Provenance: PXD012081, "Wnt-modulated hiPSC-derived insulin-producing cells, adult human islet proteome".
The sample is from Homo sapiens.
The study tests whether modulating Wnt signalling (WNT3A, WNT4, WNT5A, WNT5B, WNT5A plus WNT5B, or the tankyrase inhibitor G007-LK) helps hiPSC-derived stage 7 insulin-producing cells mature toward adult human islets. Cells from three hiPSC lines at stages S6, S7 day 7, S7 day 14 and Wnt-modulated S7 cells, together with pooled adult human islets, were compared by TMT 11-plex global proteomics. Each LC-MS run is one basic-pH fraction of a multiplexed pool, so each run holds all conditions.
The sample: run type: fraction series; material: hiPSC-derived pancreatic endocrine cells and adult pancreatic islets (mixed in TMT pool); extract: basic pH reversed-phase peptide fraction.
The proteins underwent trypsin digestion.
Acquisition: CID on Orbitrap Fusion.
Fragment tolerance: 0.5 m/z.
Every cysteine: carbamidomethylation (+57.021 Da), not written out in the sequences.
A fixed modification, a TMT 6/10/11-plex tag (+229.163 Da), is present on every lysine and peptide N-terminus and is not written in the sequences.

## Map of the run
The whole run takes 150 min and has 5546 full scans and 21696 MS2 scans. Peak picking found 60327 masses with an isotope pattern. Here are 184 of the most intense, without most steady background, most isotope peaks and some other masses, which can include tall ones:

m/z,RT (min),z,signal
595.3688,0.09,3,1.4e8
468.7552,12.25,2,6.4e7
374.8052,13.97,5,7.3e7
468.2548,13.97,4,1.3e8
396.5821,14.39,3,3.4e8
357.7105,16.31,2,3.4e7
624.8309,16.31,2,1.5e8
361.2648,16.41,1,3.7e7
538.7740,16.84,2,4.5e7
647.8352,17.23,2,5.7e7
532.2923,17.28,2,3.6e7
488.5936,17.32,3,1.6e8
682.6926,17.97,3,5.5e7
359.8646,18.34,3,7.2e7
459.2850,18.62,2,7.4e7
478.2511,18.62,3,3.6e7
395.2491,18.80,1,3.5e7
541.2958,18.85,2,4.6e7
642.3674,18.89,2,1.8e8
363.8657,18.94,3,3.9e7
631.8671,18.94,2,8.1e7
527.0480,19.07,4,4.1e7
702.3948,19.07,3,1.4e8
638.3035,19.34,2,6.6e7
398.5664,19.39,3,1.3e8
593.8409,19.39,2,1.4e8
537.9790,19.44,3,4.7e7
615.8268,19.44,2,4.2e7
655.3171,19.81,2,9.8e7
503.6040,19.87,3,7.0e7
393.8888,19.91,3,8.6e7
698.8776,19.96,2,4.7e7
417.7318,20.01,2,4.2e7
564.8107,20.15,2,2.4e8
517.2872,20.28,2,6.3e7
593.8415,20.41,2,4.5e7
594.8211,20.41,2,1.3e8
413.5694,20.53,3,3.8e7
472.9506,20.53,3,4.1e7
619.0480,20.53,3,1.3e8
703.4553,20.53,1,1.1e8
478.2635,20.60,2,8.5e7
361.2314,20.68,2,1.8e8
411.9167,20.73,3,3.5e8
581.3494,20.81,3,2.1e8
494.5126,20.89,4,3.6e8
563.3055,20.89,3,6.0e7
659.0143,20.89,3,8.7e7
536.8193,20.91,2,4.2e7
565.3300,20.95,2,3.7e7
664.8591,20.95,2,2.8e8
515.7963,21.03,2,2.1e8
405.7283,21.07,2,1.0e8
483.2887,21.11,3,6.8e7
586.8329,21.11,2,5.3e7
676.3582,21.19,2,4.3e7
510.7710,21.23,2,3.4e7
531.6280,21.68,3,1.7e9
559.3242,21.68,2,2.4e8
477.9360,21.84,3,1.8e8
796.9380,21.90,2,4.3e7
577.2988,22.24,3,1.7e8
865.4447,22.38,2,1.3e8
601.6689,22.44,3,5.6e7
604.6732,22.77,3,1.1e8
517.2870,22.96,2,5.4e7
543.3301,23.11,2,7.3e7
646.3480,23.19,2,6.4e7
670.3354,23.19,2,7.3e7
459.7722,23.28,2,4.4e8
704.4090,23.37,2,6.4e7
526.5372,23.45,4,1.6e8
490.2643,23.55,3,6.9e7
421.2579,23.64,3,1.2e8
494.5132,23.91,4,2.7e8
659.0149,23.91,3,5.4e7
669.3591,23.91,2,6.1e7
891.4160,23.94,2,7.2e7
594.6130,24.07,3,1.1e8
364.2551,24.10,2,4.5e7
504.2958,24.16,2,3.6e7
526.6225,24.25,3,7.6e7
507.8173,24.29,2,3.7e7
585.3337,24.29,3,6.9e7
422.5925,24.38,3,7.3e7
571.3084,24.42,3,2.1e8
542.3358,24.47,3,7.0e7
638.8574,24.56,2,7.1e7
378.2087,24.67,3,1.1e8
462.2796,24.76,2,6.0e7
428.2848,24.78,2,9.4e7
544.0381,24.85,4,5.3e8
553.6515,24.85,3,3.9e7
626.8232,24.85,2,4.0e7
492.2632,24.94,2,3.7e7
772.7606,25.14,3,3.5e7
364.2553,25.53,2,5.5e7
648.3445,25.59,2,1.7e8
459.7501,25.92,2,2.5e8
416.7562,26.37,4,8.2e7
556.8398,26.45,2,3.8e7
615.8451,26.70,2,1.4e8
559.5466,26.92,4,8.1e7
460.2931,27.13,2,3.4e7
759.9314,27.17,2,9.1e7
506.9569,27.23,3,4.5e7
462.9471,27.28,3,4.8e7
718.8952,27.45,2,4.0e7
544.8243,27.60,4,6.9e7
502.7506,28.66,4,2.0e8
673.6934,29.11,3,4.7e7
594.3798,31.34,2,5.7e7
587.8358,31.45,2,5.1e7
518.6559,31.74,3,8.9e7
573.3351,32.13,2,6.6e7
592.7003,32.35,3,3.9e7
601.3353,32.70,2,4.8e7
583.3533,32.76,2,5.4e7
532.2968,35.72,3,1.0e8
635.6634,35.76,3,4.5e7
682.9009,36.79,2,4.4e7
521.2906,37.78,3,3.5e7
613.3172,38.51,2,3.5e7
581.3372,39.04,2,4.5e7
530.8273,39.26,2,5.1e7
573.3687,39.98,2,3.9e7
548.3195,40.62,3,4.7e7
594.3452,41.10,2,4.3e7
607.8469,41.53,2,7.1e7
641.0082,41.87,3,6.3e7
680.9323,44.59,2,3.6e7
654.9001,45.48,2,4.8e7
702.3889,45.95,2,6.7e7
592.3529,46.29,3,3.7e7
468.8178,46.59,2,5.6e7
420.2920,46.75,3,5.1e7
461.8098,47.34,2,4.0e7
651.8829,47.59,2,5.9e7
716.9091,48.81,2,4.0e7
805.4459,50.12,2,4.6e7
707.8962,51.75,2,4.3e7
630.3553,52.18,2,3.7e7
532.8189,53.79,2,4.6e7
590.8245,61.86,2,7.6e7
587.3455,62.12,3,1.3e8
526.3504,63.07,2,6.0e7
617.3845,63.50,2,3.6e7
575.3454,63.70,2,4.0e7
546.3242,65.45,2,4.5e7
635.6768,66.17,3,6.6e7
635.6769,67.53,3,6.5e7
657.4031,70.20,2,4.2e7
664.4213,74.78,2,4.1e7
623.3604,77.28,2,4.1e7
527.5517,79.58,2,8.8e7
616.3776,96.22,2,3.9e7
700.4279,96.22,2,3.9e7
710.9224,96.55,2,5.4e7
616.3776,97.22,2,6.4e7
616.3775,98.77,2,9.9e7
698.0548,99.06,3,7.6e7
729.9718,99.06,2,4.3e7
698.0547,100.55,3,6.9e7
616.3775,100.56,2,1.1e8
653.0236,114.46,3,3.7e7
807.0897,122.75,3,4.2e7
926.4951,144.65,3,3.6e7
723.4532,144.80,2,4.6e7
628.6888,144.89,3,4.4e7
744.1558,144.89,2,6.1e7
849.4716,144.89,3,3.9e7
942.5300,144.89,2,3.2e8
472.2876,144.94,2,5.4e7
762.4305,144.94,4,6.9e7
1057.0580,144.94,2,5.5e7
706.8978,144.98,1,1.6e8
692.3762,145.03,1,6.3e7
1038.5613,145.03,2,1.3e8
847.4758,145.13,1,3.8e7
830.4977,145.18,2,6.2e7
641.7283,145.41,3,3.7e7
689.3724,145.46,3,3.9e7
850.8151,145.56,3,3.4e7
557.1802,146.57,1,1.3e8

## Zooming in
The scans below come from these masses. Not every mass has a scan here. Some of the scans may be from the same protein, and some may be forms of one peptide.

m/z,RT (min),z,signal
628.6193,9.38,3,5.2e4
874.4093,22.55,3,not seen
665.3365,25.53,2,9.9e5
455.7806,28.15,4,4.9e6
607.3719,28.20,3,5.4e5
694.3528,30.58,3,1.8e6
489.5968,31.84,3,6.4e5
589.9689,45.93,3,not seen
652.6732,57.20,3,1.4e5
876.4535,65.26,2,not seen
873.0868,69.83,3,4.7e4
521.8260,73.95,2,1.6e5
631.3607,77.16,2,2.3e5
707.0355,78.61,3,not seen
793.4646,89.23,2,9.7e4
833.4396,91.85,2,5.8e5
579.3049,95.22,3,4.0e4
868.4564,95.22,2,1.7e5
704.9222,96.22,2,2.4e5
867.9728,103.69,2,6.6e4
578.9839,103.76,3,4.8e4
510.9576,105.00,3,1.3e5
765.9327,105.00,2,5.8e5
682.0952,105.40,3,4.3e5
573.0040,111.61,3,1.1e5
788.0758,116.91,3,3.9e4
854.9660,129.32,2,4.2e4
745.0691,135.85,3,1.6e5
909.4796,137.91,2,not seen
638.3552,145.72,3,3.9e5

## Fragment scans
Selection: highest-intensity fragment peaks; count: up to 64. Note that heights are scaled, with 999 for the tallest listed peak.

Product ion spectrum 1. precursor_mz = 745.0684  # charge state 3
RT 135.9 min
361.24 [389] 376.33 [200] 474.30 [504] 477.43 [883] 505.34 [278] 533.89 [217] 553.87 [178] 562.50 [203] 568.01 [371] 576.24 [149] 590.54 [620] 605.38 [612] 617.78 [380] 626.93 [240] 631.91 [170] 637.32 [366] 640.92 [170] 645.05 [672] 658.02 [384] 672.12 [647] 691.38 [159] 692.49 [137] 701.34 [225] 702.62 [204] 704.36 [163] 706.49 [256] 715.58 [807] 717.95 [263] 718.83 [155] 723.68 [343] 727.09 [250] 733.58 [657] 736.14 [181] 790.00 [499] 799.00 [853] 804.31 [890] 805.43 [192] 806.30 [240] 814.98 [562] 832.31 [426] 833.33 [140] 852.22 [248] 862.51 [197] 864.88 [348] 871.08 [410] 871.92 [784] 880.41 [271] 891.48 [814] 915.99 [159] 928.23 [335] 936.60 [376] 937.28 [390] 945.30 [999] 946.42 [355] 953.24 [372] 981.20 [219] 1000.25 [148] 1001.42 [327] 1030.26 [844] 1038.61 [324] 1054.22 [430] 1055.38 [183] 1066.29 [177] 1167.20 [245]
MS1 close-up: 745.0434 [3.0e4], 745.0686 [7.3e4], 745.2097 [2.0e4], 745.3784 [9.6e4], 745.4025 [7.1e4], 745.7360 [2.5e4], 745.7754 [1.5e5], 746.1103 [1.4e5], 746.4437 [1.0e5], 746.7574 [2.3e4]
First choice: IFDVQLPHYSPSDEK
Conf.: near certain
Labelled peaks:
945.30,b6
804.31,y5
891.48,y6
715.58,b10 2+
645.05,y9 2+
672.12,b9 2+
590.54,b8 2+
605.38,b3
814.98,y12 2+
1054.22,y7
832.31,b5
946.42,b6 iso1
864.88,b13 2+
505.34,y2
706.49,b10-H2O 2+
701.34,y10 2+
376.33,y1
805.43,y5 iso1
1055.38,y7 iso1
704.36,b4
833.33,b5 iso1

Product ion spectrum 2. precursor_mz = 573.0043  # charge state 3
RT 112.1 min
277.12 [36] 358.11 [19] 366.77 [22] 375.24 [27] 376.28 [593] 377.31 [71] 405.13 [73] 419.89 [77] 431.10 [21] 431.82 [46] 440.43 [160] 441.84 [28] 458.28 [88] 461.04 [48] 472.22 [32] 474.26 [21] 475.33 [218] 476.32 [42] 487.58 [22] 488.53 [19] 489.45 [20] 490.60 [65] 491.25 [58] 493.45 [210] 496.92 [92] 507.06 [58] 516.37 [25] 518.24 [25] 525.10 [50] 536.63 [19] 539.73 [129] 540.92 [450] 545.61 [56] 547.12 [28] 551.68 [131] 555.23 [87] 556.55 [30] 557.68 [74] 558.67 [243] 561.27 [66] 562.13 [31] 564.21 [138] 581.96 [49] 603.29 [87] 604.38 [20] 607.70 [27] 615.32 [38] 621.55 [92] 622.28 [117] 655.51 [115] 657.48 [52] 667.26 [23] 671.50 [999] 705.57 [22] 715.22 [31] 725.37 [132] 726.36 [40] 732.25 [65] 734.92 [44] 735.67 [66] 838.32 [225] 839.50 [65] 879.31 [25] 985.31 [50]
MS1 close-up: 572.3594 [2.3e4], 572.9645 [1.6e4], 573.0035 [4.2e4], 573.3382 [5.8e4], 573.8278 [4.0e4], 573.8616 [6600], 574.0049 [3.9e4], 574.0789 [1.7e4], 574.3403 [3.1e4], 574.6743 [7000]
First choice: LDPGLIM(+15.99)EQVK
Conf.: near certain
Labelled peaks:
671.50,b10 2+
376.28,y1
838.32,b6
475.33,y2
493.45,b7 2+
440.43,y5 2+
725.37,b5
621.55,y9-H2O 2+ or b9 2+
496.92,y6 2+
458.28,b2 or y2-NH3
555.23,b3
603.29,y3
377.31,y1 iso1
732.25,y4
839.50,b6 iso1
581.96,y8 2+
476.32,y2 iso1
726.36,b5 iso1
879.31,y5
604.38,y3 iso1
358.11,y1-H2O

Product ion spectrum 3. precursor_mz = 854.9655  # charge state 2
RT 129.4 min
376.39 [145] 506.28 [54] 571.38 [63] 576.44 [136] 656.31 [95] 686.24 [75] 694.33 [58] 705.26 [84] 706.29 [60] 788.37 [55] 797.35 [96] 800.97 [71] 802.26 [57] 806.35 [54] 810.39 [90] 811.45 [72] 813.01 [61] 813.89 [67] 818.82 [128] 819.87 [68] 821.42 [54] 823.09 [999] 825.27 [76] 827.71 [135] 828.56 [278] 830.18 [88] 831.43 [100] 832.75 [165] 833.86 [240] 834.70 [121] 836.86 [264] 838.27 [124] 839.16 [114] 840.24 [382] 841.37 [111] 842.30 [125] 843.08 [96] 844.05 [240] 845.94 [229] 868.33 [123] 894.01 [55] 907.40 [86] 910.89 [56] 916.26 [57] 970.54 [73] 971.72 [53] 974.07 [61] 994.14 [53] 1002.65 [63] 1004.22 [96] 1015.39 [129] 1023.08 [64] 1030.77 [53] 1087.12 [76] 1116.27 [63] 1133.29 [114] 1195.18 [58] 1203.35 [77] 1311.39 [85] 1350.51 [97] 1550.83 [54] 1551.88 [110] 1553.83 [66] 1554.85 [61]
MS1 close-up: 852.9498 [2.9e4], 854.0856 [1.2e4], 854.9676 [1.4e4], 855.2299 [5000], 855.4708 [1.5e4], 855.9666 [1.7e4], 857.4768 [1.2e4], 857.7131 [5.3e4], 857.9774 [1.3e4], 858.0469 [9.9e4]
First choice: EFSTFYESLK
Conf.: near certain
Labelled peaks:
823.09,b5-H2O
845.94,p-H2O 2+
576.44,y3
1015.39,y6
868.33,y5
1133.29,b7
1350.51,y9
1004.22,b6
705.26,y4
694.33,b4
506.28,b2

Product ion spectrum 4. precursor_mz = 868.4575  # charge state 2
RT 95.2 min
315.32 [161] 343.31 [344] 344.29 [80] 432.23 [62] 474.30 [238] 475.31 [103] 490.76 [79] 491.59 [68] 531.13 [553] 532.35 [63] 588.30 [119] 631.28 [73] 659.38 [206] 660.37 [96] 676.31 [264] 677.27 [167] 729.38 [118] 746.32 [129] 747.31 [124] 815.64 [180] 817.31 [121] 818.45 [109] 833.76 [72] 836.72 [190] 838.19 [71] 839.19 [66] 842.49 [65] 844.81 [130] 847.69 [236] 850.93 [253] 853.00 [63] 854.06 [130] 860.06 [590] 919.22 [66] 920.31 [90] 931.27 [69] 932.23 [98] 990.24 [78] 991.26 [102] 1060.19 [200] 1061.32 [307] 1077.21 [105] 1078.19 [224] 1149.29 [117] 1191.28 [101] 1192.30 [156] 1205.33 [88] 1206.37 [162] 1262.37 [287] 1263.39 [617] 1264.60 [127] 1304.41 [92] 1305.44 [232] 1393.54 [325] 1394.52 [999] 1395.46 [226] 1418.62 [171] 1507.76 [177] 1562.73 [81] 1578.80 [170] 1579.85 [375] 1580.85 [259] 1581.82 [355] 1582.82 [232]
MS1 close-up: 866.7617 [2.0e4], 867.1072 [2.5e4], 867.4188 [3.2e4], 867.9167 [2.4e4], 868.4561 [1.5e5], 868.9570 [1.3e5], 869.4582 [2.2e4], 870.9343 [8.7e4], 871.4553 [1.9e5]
First choice: IMGGASANEMLLSGR
Conf.: near certain
Labelled peaks:
531.13,b3
343.31,b1
1393.54,y14
1262.37,y13
676.31,y6
474.30,b2
659.38,b5
315.32,a1
746.32,b6
817.31,b7
588.30,b4
1077.21,y10
475.31,b2 iso1
1191.28,b10
660.37,b5 iso1
1304.41,b11
1205.33,y12
990.24,y9
631.28,a5
931.27,b8
919.22,y8
432.23,y4

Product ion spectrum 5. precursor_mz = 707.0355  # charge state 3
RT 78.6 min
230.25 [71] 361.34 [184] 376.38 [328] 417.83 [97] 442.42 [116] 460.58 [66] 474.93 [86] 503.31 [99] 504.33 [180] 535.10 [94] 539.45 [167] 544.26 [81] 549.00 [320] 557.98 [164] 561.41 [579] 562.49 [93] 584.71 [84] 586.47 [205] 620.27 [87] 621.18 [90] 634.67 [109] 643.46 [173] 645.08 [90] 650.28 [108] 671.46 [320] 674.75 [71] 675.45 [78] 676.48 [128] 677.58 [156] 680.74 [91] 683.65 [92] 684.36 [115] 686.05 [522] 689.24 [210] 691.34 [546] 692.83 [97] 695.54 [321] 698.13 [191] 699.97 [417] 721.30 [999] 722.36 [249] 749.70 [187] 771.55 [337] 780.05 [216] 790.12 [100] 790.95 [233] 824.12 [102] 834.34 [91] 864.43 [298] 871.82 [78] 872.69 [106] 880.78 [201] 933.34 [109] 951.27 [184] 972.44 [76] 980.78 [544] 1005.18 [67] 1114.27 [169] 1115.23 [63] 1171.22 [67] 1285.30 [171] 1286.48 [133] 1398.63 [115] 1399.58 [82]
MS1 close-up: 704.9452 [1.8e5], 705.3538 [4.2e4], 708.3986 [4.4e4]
First choice: LVSGYDSYGNICGQK
Conf.: near certain
Labelled peaks:
721.30,y4
561.41,y3
686.05,y10 2+
699.97,b11 2+
376.38,y1
549.00,b8-H2O 2+
864.43,b6
722.36,y4 iso1
780.05,b12 2+
586.47,b4 or b9 2+
361.34,y4 2+
504.33,y2
643.46,b10 2+
557.98,b8 2+
442.42,b2
1398.63,b11
872.69,b14 2+
503.31,y7 2+
417.83,y5 2+
562.49,y3 iso1
834.34,y5
474.93,y6 2+
584.71,y8 2+
1399.58,b11 iso1
544.26,y3-NH3

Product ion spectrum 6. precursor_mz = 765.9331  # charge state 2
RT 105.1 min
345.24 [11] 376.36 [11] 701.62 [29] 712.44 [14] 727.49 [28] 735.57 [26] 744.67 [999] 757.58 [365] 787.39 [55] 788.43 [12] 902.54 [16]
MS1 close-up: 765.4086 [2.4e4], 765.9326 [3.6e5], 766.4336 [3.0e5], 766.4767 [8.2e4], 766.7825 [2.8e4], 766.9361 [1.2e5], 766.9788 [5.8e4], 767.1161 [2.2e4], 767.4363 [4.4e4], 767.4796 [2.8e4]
First choice: LTQGDYFTK
Conf.: very likely
Labelled peaks:
744.67,b5
787.39,y4
727.49,b5-NH3
788.43,y4 iso1
376.36,y1

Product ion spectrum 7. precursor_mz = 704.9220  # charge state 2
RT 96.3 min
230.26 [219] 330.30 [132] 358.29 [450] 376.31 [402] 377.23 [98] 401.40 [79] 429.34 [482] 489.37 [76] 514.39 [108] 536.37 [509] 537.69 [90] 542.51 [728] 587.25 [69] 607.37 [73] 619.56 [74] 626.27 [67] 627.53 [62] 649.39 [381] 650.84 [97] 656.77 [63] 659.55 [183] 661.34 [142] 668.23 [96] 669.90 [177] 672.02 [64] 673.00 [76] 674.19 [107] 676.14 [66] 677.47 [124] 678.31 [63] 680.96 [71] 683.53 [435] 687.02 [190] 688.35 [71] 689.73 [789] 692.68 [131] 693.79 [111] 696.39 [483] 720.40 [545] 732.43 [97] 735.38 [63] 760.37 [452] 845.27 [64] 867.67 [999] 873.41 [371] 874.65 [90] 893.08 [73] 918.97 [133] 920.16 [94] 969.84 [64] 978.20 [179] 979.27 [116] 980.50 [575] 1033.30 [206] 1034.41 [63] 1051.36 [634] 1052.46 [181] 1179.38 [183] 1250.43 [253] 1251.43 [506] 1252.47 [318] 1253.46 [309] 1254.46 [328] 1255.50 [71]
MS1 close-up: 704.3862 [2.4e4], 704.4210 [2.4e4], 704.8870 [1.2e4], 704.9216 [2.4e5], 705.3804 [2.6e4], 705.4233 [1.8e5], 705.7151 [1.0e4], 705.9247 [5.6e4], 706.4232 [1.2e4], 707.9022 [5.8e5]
First choice: QALFALCK
Conf.: near certain
Labelled peaks:
867.67,y5
542.51,b3
1051.36,y7
980.50,y6
720.40,y4
536.37,y2
429.34,b2
760.37,b5
358.29,b1
376.31,y1
649.39,y3
873.41,b6
1052.46,y7 iso1
661.34,a4
330.30,a1
514.39,a3
377.23,y1 iso1
732.43,a5
401.40,a2

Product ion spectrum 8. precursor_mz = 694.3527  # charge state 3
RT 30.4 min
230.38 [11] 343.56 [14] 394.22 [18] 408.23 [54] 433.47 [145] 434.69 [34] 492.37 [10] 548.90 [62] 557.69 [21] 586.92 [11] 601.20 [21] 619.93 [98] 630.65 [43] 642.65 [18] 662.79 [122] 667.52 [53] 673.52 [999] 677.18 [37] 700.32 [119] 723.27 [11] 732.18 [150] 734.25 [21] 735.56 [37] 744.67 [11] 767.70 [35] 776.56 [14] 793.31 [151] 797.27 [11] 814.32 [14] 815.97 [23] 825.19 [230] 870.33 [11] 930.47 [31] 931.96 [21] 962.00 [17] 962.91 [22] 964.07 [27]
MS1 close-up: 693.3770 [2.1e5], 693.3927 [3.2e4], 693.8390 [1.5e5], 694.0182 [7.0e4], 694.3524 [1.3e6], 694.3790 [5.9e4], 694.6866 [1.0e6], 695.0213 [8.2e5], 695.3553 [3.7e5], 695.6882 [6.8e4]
First choice: LGREEPAMSM(+15.99)DAN(+0.98)GK
Conf.: long shot
Alternative assignments: LGREEPAM(+15.99)SMDAN(+0.98)GK, long shot
Localization is not certain.
Labelled peaks for the leading candidate:
825.19,b13 2+
732.18,b11 2+
433.47,y2
667.52,b4-H2O
767.70,b12 2+
815.97,b13-H2O 2+
557.69,b8 2+
734.25,y5

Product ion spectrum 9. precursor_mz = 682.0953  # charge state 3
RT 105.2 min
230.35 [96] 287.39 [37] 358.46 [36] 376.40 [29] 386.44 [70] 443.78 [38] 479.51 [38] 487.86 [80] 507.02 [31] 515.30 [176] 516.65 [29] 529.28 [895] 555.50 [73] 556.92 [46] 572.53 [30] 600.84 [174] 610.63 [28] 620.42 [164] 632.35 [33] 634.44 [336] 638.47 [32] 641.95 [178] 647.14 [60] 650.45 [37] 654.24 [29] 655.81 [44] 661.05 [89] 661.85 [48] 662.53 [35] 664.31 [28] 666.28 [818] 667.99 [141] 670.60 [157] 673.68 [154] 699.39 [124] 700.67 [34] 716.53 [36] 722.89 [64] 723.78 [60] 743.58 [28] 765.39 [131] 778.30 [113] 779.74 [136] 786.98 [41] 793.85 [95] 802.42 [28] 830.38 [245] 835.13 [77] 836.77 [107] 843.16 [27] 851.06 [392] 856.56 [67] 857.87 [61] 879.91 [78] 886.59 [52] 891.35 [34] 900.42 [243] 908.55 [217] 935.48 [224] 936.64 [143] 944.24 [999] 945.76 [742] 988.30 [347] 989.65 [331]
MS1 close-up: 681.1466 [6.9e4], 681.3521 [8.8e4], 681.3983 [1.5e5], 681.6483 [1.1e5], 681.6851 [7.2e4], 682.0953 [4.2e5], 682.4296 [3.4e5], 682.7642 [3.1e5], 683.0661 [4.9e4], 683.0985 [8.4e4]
First choice: GVTIVKPIVYGNVAR
Conf.: near certain
Labelled peaks:
529.28,b6 2+
988.30,y9
830.38,y13 2+
900.42,b13 2+
935.48,b14 2+
673.68,y10 2+
779.74,y12 2+
765.39,b10 2+
699.39,b5
778.30,y7
230.35,y4 2+
793.85,b11 2+
722.89,y11 2+
891.35,y8

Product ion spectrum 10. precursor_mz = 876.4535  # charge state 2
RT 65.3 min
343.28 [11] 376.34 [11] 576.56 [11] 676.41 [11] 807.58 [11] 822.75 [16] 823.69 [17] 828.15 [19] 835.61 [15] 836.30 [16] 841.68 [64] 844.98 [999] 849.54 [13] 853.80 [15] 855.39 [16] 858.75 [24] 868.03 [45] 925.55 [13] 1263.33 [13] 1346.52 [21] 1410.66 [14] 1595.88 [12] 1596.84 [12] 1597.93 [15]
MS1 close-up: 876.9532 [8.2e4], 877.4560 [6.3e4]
First choice: IM(+15.99)GGASANEMLLSGR
Conf.: toss-up
Alternative assignments: IMGGASANEM(+15.99)LLSGR, long shot
Localization is not certain.
Labelled peaks for the leading candidate:
676.41,y6

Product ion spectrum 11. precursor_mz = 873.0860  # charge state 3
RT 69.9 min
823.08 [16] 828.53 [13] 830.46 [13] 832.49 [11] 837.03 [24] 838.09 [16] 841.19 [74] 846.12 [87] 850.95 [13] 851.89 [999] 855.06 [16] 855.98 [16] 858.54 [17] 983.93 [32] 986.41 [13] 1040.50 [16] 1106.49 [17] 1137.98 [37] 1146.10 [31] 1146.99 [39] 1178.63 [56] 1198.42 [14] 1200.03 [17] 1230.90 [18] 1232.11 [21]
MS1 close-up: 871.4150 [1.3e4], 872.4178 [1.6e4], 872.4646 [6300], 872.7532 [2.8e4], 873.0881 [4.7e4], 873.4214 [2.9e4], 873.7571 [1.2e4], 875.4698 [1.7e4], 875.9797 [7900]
First choice: LSSEMNTSTVN(+0.98)SAREELM(+15.99)ESR
Conf.: long shot
Alternative assignments: LSSEMN(+0.98)TSTVNSAREELM(+15.99)ESR, long shot; LSSEMNTSTVNSAREELM(+15.99)ESR picked at isotope +1, long shot
Labelled peaks for the leading candidate:
846.12,b14-H2O 2+
1178.63,b19 2+
1137.98,y20 2+
983.93,b16 2+

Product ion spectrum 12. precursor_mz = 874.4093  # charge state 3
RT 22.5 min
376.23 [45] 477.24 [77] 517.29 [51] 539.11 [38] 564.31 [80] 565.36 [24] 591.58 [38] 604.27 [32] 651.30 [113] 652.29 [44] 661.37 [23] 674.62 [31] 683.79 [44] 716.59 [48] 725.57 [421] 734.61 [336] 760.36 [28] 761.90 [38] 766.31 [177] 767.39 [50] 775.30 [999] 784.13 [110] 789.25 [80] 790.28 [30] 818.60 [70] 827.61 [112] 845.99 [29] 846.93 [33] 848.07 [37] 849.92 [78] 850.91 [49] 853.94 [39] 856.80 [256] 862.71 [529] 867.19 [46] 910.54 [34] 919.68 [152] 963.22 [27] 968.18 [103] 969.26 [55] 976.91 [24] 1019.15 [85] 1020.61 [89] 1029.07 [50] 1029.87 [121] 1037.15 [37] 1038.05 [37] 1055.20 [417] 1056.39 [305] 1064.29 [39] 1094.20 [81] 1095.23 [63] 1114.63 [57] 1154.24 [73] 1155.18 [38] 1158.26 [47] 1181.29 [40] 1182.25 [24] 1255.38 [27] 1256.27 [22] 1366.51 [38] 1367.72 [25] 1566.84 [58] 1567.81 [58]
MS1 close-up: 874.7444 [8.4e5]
First choice: SSLSGQSSMSGQTVSTTDSSTSNR
Conf.: near certain
Labelled peaks:
775.30,b14-H2O 2+ or b14-NH3 2+
725.57,b13-H2O 2+
1055.20,y10
734.61,b13 2+
1056.39,y10 iso1
766.31,y7
919.68,b17-H2O 2+ or b17-NH3 2+
1029.87,b19 2+
651.30,y6
827.61,b15 2+
784.13,b14 2+
968.18,y9
1020.61,b19-H2O 2+
1094.20,b9
564.31,y5
789.25,b6
477.24,y4
1154.24,y11
1095.23,b9 iso1
969.26,y9 iso1
517.29,b3
767.39,y7 iso1
867.19,y8
652.29,y6 iso1
1181.29,b10
1155.18,y11 iso1
1366.51,b12
604.27,b4
790.28,b6 iso1
1255.38,y12
963.22,b8
565.36,y5 iso1
1182.25,b10 iso1
661.37,b5
1256.27,y12 iso1

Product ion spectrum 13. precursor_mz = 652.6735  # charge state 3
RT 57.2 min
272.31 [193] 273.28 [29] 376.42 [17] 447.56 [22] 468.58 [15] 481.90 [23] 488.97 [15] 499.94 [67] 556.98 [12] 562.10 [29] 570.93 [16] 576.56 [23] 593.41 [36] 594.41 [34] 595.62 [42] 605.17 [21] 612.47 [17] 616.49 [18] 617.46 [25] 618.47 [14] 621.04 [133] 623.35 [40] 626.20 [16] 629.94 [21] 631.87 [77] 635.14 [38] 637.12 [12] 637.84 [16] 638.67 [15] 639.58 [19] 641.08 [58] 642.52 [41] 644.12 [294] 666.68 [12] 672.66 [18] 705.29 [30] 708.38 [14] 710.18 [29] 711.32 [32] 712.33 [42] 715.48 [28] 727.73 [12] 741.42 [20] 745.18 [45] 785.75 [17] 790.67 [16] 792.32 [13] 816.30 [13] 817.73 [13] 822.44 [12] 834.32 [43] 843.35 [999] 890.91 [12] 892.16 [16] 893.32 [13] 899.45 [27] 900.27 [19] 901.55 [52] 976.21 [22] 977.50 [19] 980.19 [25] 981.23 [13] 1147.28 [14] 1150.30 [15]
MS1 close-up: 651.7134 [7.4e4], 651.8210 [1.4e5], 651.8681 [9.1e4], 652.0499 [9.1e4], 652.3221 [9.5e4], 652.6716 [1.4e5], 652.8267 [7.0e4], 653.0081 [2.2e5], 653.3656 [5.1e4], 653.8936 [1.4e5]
First choice: SDYINASPIIEHDPR
Conf.: likely
Labelled peaks:
843.35,b13 2+
272.31,y2
481.90,b7-H2O 2+

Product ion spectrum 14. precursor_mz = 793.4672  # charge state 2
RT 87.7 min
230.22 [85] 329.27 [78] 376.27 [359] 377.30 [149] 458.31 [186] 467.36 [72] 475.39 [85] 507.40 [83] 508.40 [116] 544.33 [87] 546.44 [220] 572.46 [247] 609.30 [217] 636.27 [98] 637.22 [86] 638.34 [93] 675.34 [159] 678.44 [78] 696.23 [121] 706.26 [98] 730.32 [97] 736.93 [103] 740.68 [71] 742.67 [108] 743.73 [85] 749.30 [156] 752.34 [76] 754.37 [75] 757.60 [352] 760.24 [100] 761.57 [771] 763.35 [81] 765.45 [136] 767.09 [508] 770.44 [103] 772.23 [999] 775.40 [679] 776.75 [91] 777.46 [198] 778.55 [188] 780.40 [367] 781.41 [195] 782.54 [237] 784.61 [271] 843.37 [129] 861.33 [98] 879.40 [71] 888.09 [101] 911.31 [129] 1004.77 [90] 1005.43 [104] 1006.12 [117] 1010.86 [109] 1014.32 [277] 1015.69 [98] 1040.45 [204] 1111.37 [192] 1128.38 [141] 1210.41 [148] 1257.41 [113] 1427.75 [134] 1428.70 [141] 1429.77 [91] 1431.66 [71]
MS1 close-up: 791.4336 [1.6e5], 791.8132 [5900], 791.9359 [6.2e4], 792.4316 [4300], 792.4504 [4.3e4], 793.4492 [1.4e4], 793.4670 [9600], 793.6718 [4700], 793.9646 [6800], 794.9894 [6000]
First choice: VENPLEEAVK
Conf.: near certain
Labelled peaks:
376.27,y1
1014.32,y7
784.61,p-H2O 2+
572.46,b3
782.54,b5
546.44,y3
1040.45,b7
1111.37,b8
458.31,b2 or y2-NH3
675.34,y4
1210.41,b9
1128.38,y8
765.45,b5-NH3
911.31,b6
1257.41,y9
544.33,a3
475.39,y2
329.27,b1
754.37,a5

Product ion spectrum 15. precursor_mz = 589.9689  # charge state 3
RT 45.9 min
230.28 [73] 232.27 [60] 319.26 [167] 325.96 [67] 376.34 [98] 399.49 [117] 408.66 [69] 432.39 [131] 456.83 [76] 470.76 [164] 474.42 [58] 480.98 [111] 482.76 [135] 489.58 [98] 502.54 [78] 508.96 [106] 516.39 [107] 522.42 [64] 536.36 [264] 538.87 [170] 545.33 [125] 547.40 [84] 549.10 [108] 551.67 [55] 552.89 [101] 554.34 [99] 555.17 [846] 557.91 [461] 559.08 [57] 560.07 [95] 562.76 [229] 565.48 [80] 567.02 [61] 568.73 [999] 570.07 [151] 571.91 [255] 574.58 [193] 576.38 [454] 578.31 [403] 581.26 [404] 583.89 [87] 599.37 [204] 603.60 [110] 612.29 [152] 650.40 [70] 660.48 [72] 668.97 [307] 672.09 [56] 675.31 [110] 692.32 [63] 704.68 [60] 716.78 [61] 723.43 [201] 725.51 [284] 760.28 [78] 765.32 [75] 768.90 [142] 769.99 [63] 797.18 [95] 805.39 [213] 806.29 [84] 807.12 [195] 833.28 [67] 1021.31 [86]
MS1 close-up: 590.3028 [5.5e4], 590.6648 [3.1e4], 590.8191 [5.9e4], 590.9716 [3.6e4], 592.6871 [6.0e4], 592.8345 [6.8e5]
First choice: IM(+15.99)GGASANEM(+15.99)LLSGR
Conf.: very likely
Labelled peaks:
576.38,a4
668.97,b11 2+
725.51,b12 2+
319.26,y3
612.29,b10 2+
768.90,b13 2+
432.39,y4
545.33,y5
547.40,b3 or y10 2+
692.32,y6
232.27,y2
474.42,b8 2+

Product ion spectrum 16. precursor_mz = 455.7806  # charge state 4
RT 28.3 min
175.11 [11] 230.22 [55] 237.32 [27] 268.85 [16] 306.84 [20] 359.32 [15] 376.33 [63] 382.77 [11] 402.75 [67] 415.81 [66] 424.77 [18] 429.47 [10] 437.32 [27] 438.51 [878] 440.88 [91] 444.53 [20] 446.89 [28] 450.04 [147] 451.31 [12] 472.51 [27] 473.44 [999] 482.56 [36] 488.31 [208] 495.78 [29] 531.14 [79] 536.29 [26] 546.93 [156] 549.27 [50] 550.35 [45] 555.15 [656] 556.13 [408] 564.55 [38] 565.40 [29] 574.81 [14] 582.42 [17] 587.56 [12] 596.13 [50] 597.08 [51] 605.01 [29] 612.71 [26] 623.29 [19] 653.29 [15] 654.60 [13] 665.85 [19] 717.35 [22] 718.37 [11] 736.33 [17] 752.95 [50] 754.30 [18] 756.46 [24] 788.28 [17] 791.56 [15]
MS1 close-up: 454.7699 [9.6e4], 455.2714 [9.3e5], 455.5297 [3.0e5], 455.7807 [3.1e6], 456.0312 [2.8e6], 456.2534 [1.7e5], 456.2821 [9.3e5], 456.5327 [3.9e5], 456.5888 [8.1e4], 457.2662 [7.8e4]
First choice: ENKDFVRPK
Conf.: near certain
Labelled peaks:
473.44,y2 or b2
438.51,y5 2+
488.31,y8 3+
546.93,b5 2+
450.04,y7 3+ or b7 3+
415.81,b3 2+
376.33,y1

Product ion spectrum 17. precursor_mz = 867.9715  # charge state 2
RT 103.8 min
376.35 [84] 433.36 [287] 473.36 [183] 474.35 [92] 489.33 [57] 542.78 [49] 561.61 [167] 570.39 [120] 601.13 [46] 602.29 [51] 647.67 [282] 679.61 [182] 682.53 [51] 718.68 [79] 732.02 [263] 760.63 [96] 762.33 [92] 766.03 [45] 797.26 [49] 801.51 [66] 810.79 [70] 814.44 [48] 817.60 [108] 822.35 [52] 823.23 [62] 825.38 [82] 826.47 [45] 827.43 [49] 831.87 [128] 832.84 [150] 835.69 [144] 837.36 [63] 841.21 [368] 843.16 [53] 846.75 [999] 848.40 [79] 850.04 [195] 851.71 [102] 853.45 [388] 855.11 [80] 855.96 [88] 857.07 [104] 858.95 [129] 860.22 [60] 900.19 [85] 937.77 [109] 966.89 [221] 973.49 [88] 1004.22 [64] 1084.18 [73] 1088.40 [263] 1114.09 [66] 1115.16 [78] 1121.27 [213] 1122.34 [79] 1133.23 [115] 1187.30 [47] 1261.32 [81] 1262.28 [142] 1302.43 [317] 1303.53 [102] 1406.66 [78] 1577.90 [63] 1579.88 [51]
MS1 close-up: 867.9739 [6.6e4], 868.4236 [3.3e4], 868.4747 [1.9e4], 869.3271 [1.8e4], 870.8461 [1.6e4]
First choice: VCIEEIDVDGK
Conf.: near certain
Labelled peaks:
1302.43,b9
433.36,y2
1088.40,b7
858.95,p-H2O 2+
1133.23,y8
1303.53,b9 iso1
762.33,y5
973.49,b6
376.35,y1
1406.66,y10
1004.22,y7
860.22,b5
489.33,b2
602.29,b3
1187.30,b8

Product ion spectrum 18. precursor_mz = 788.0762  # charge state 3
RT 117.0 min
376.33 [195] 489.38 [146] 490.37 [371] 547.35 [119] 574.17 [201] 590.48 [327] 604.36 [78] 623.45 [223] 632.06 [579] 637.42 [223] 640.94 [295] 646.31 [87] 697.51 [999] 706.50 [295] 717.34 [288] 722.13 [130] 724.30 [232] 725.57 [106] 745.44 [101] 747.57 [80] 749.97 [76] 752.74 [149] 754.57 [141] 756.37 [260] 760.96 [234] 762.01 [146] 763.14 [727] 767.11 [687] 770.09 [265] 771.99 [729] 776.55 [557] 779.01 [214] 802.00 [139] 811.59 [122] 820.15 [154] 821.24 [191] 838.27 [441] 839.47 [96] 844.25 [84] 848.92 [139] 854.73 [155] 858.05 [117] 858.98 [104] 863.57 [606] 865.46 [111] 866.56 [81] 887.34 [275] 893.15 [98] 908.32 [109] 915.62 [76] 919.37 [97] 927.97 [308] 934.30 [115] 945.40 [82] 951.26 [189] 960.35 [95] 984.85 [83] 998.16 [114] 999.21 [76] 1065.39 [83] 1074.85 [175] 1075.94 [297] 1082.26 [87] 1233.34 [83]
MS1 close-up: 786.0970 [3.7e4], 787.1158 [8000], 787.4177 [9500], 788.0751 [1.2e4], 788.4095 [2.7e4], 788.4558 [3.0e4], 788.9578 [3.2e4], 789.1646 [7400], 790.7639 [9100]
First choice: YNSALDTNATMINSFNK
Conf.: near certain
Labelled peaks:
697.51,b11-H2O 2+
763.14,b12 2+
863.57,b14 2+
632.06,b10-H2O 2+
490.37,y2
590.48,b9 2+
640.94,b10 2+
706.50,b11 2+ or y4-H2O
724.30,y4
637.42,y3
376.33,y1
820.15,b13 2+
865.46,a6

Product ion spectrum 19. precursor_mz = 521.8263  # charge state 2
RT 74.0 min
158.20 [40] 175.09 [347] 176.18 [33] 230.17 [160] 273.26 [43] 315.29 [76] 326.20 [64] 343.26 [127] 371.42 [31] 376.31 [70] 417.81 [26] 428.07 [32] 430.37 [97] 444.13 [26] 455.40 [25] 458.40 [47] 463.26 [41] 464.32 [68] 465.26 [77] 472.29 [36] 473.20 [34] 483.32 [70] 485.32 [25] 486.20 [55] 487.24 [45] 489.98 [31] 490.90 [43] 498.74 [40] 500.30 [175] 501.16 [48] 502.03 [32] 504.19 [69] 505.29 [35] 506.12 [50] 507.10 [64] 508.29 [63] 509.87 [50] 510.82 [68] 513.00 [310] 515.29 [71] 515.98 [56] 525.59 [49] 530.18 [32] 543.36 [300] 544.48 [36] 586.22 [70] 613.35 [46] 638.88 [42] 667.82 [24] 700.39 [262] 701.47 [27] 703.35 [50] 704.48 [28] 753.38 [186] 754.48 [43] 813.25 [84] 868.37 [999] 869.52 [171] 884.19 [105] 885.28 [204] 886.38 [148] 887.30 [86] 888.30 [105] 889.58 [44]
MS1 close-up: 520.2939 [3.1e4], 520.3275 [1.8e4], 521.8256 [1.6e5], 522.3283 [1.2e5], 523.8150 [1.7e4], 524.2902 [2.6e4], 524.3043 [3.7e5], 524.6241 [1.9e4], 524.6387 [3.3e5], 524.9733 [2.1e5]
First choice: LSLPLDR
Conf.: very likely
Labelled peaks:
868.37,b6
175.09,y1
513.00,p-H2O 2+
543.36,b3
700.39,y6
753.38,b5
500.30,y4
869.52,b6 iso1
343.26,b1
430.37,b2
315.29,a1
515.29,a3
483.32,y4-NH3
501.16,y4 iso1
613.35,y5
754.48,b5 iso1
544.48,b3 iso1
701.47,y6 iso1

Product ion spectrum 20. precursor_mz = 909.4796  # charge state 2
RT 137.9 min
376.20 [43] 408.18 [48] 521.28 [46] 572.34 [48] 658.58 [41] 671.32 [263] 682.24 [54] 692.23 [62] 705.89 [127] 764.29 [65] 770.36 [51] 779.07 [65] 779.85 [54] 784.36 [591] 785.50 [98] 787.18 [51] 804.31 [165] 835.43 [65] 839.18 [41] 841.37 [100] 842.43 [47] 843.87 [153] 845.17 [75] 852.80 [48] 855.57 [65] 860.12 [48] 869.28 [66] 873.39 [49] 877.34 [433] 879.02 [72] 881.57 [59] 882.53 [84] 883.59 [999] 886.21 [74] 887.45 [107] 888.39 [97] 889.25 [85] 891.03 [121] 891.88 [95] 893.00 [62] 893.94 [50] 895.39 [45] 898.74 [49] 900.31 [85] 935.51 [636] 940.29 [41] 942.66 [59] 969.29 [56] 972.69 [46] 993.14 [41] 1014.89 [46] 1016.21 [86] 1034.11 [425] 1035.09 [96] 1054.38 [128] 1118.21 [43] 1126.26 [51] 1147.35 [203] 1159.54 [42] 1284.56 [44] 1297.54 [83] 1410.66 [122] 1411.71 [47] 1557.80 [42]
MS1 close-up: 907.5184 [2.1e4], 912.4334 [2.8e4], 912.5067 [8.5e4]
First choice: VNEVIVGNDQLM(+15.99)EI
Conf.: near certain
Labelled peaks:
883.59,b6
935.51,y8
784.36,b5
1034.11,y9
671.32,b4
1147.35,y10
1054.38,b8
1410.66,b11
785.50,b5 iso1
1035.09,y9 iso1
900.31,p-H2O 2+
1297.54,b10
764.29,y6
855.57,a6
572.34,b3
408.18,y3
1411.71,b11 iso1
521.28,y4
1557.80,b12
940.29,b7

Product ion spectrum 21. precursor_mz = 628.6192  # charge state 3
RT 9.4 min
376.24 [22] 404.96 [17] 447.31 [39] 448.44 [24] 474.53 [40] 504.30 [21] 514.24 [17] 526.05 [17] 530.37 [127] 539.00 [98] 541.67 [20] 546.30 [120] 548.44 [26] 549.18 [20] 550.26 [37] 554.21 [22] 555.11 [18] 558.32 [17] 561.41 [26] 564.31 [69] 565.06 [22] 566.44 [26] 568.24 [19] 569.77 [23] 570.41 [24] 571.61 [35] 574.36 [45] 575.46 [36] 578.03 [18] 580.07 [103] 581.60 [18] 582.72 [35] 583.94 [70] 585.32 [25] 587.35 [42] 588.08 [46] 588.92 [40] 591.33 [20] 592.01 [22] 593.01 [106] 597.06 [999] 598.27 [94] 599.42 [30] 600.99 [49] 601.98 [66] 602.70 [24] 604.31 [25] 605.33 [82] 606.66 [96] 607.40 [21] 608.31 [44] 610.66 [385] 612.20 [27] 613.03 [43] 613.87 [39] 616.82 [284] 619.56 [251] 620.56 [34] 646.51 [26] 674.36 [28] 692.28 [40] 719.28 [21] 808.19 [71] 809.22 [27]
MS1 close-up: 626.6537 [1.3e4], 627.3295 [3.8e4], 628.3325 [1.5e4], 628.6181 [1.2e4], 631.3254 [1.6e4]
First choice: M(+15.99)CSPSPDATSGTGSQR
Conf.: very likely
Labelled peaks:
597.06,b9 2+
546.30,b8 2+
539.00,y11 2+
605.33,y6
692.28,y7
447.31,y4

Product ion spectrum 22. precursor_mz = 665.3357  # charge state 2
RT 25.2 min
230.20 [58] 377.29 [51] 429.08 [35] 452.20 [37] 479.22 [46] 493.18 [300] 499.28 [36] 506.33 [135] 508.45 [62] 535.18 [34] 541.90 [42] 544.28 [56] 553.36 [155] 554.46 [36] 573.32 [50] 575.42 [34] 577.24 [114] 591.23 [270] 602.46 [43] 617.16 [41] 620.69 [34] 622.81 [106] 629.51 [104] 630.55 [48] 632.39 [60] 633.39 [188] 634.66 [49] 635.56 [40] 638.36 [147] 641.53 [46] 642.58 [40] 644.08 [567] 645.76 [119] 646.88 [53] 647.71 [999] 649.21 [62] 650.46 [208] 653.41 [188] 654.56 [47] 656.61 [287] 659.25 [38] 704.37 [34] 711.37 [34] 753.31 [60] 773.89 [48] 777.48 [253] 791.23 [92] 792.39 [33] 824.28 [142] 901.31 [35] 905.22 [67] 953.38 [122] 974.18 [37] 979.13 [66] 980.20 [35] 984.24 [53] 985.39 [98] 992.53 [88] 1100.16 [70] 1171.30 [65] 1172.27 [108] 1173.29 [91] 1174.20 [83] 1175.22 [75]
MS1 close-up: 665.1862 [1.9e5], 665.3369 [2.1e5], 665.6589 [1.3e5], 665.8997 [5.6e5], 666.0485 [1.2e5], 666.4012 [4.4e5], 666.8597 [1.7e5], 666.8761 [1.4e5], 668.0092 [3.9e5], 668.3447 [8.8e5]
First choice: FEAAEQSYR
Conf.: near certain
Labelled peaks:
656.61,p-H2O 2+
777.48,b5
553.36,y4
824.28,y7
506.33,b2
953.38,y8
577.24,b3
992.53,b7
753.31,y6
377.29,b1
554.46,y4 iso1

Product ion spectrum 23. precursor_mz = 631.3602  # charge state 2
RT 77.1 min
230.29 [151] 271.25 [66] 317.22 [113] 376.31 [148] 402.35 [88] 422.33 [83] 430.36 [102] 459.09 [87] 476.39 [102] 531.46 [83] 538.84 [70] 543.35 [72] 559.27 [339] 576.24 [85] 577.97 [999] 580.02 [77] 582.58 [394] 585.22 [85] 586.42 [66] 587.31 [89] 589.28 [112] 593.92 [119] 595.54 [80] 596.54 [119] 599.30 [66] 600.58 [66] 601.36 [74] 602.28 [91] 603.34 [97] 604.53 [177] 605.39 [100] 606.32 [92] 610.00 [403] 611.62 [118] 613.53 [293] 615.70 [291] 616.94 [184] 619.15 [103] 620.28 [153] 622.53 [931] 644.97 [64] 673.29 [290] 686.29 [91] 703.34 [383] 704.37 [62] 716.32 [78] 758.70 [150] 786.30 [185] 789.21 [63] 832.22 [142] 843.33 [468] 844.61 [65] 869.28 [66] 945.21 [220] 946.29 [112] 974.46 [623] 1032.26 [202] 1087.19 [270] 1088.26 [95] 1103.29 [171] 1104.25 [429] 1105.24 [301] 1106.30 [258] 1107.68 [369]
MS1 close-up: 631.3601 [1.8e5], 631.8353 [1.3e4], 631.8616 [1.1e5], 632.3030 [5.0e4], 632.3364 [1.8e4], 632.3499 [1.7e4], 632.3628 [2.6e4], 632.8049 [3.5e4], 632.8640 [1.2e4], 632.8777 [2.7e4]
First choice: SLENLGMLR
Conf.: near certain
Labelled peaks:
622.53,p-H2O 2+
974.46,b7
843.33,b6
703.34,y6
559.27,b3
673.29,b4
786.30,b5
832.22,y7
317.22,b1
589.28,y5
686.29,y6-NH3
459.09,y4-NH3
704.37,y6 iso1

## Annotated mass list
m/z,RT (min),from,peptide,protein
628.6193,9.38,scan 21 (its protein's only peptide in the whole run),M(+15.99)CSPSPDATSGTGSQR,CEP78 (rests on one peptide)
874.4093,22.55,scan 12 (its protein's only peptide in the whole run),SSLSGQSSMSGQTVSTTDSSTSNR,SASH1 (rests on one peptide)
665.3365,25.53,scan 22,FEAAEQSYR,TMTC4
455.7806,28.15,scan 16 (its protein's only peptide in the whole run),ENKDFVRPK,DCX (rests on one peptide)
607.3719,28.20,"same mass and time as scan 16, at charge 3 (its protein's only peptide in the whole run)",ENKDFVRPK,DCX (rests on one peptide)
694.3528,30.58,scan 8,LGREEPAMSM(+15.99)DAN(+0.98)GK (only a guess),"COPB2, if the peptide is right"
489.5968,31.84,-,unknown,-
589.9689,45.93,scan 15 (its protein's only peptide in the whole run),IM(+15.99)GGASANEM(+15.99)LLSGR,CDYL (rests on one peptide)
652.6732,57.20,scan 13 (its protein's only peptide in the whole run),SDYINASPIIEHDPR (uncertain),"PTPRN, if the peptide is right (rests on one peptide)"
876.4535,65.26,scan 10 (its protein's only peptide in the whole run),IM(+15.99)GGASANEMLLSGR (uncertain),"CDYL, if the peptide is right (rests on one peptide)"
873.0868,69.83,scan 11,LSSEMNTSTVN(+0.98)SAREELM(+15.99)ESR (only a guess),"LMNB1, if the peptide is right"
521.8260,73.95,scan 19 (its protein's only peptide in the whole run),LSLPLDR,NDST1 (rests on one peptide)
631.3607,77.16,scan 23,SLENLGMLR,TMTC4
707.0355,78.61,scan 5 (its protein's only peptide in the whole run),LVSGYDSYGNICGQK,SLC44A1 (rests on one peptide)
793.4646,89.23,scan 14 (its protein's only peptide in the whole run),VENPLEEAVK,NAA16 (rests on one peptide)
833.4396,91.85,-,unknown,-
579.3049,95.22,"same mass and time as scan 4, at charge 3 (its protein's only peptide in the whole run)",IMGGASANEMLLSGR,CDYL (rests on one peptide)
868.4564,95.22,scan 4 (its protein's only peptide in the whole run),IMGGASANEMLLSGR,CDYL (rests on one peptide)
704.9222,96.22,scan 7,QALFALCK,ATM
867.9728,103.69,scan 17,VCIEEIDVDGK,LMNB1
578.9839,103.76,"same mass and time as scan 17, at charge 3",VCIEEIDVDGK,LMNB1
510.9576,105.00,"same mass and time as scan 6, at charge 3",LTQGDYFTK,ART4
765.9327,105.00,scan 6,LTQGDYFTK,ART4
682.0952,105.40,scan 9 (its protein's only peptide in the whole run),GVTIVKPIVYGNVAR,YEATS4 (rests on one peptide)
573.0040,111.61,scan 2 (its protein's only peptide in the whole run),LDPGLIM(+15.99)EQVK,TIMM13 (rests on one peptide)
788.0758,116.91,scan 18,YNSALDTNATMINSFNK,ZHX2
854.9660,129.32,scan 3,EFSTFYESLK,ATM
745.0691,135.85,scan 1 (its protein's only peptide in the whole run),IFDVQLPHYSPSDEK,PTGIS (rests on one peptide)
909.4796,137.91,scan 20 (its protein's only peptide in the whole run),VNEVIVGNDQLM(+15.99)EI,EIF2B3 (rests on one peptide)
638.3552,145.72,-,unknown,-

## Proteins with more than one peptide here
- Scans 3 and 7: 2 peptides of Serine-protein kinase ATM (ATM, Q13315). These scans cover residues 1171-1178 and 2139-2148 of its 3056 residues.
- Scans 22 and 23: 2 peptides of Protein O-mannosyl-transferase TMTC4 (TMTC4, Q5T4D3). These scans cover residues 257-265 and 566-574 of its 741 residues.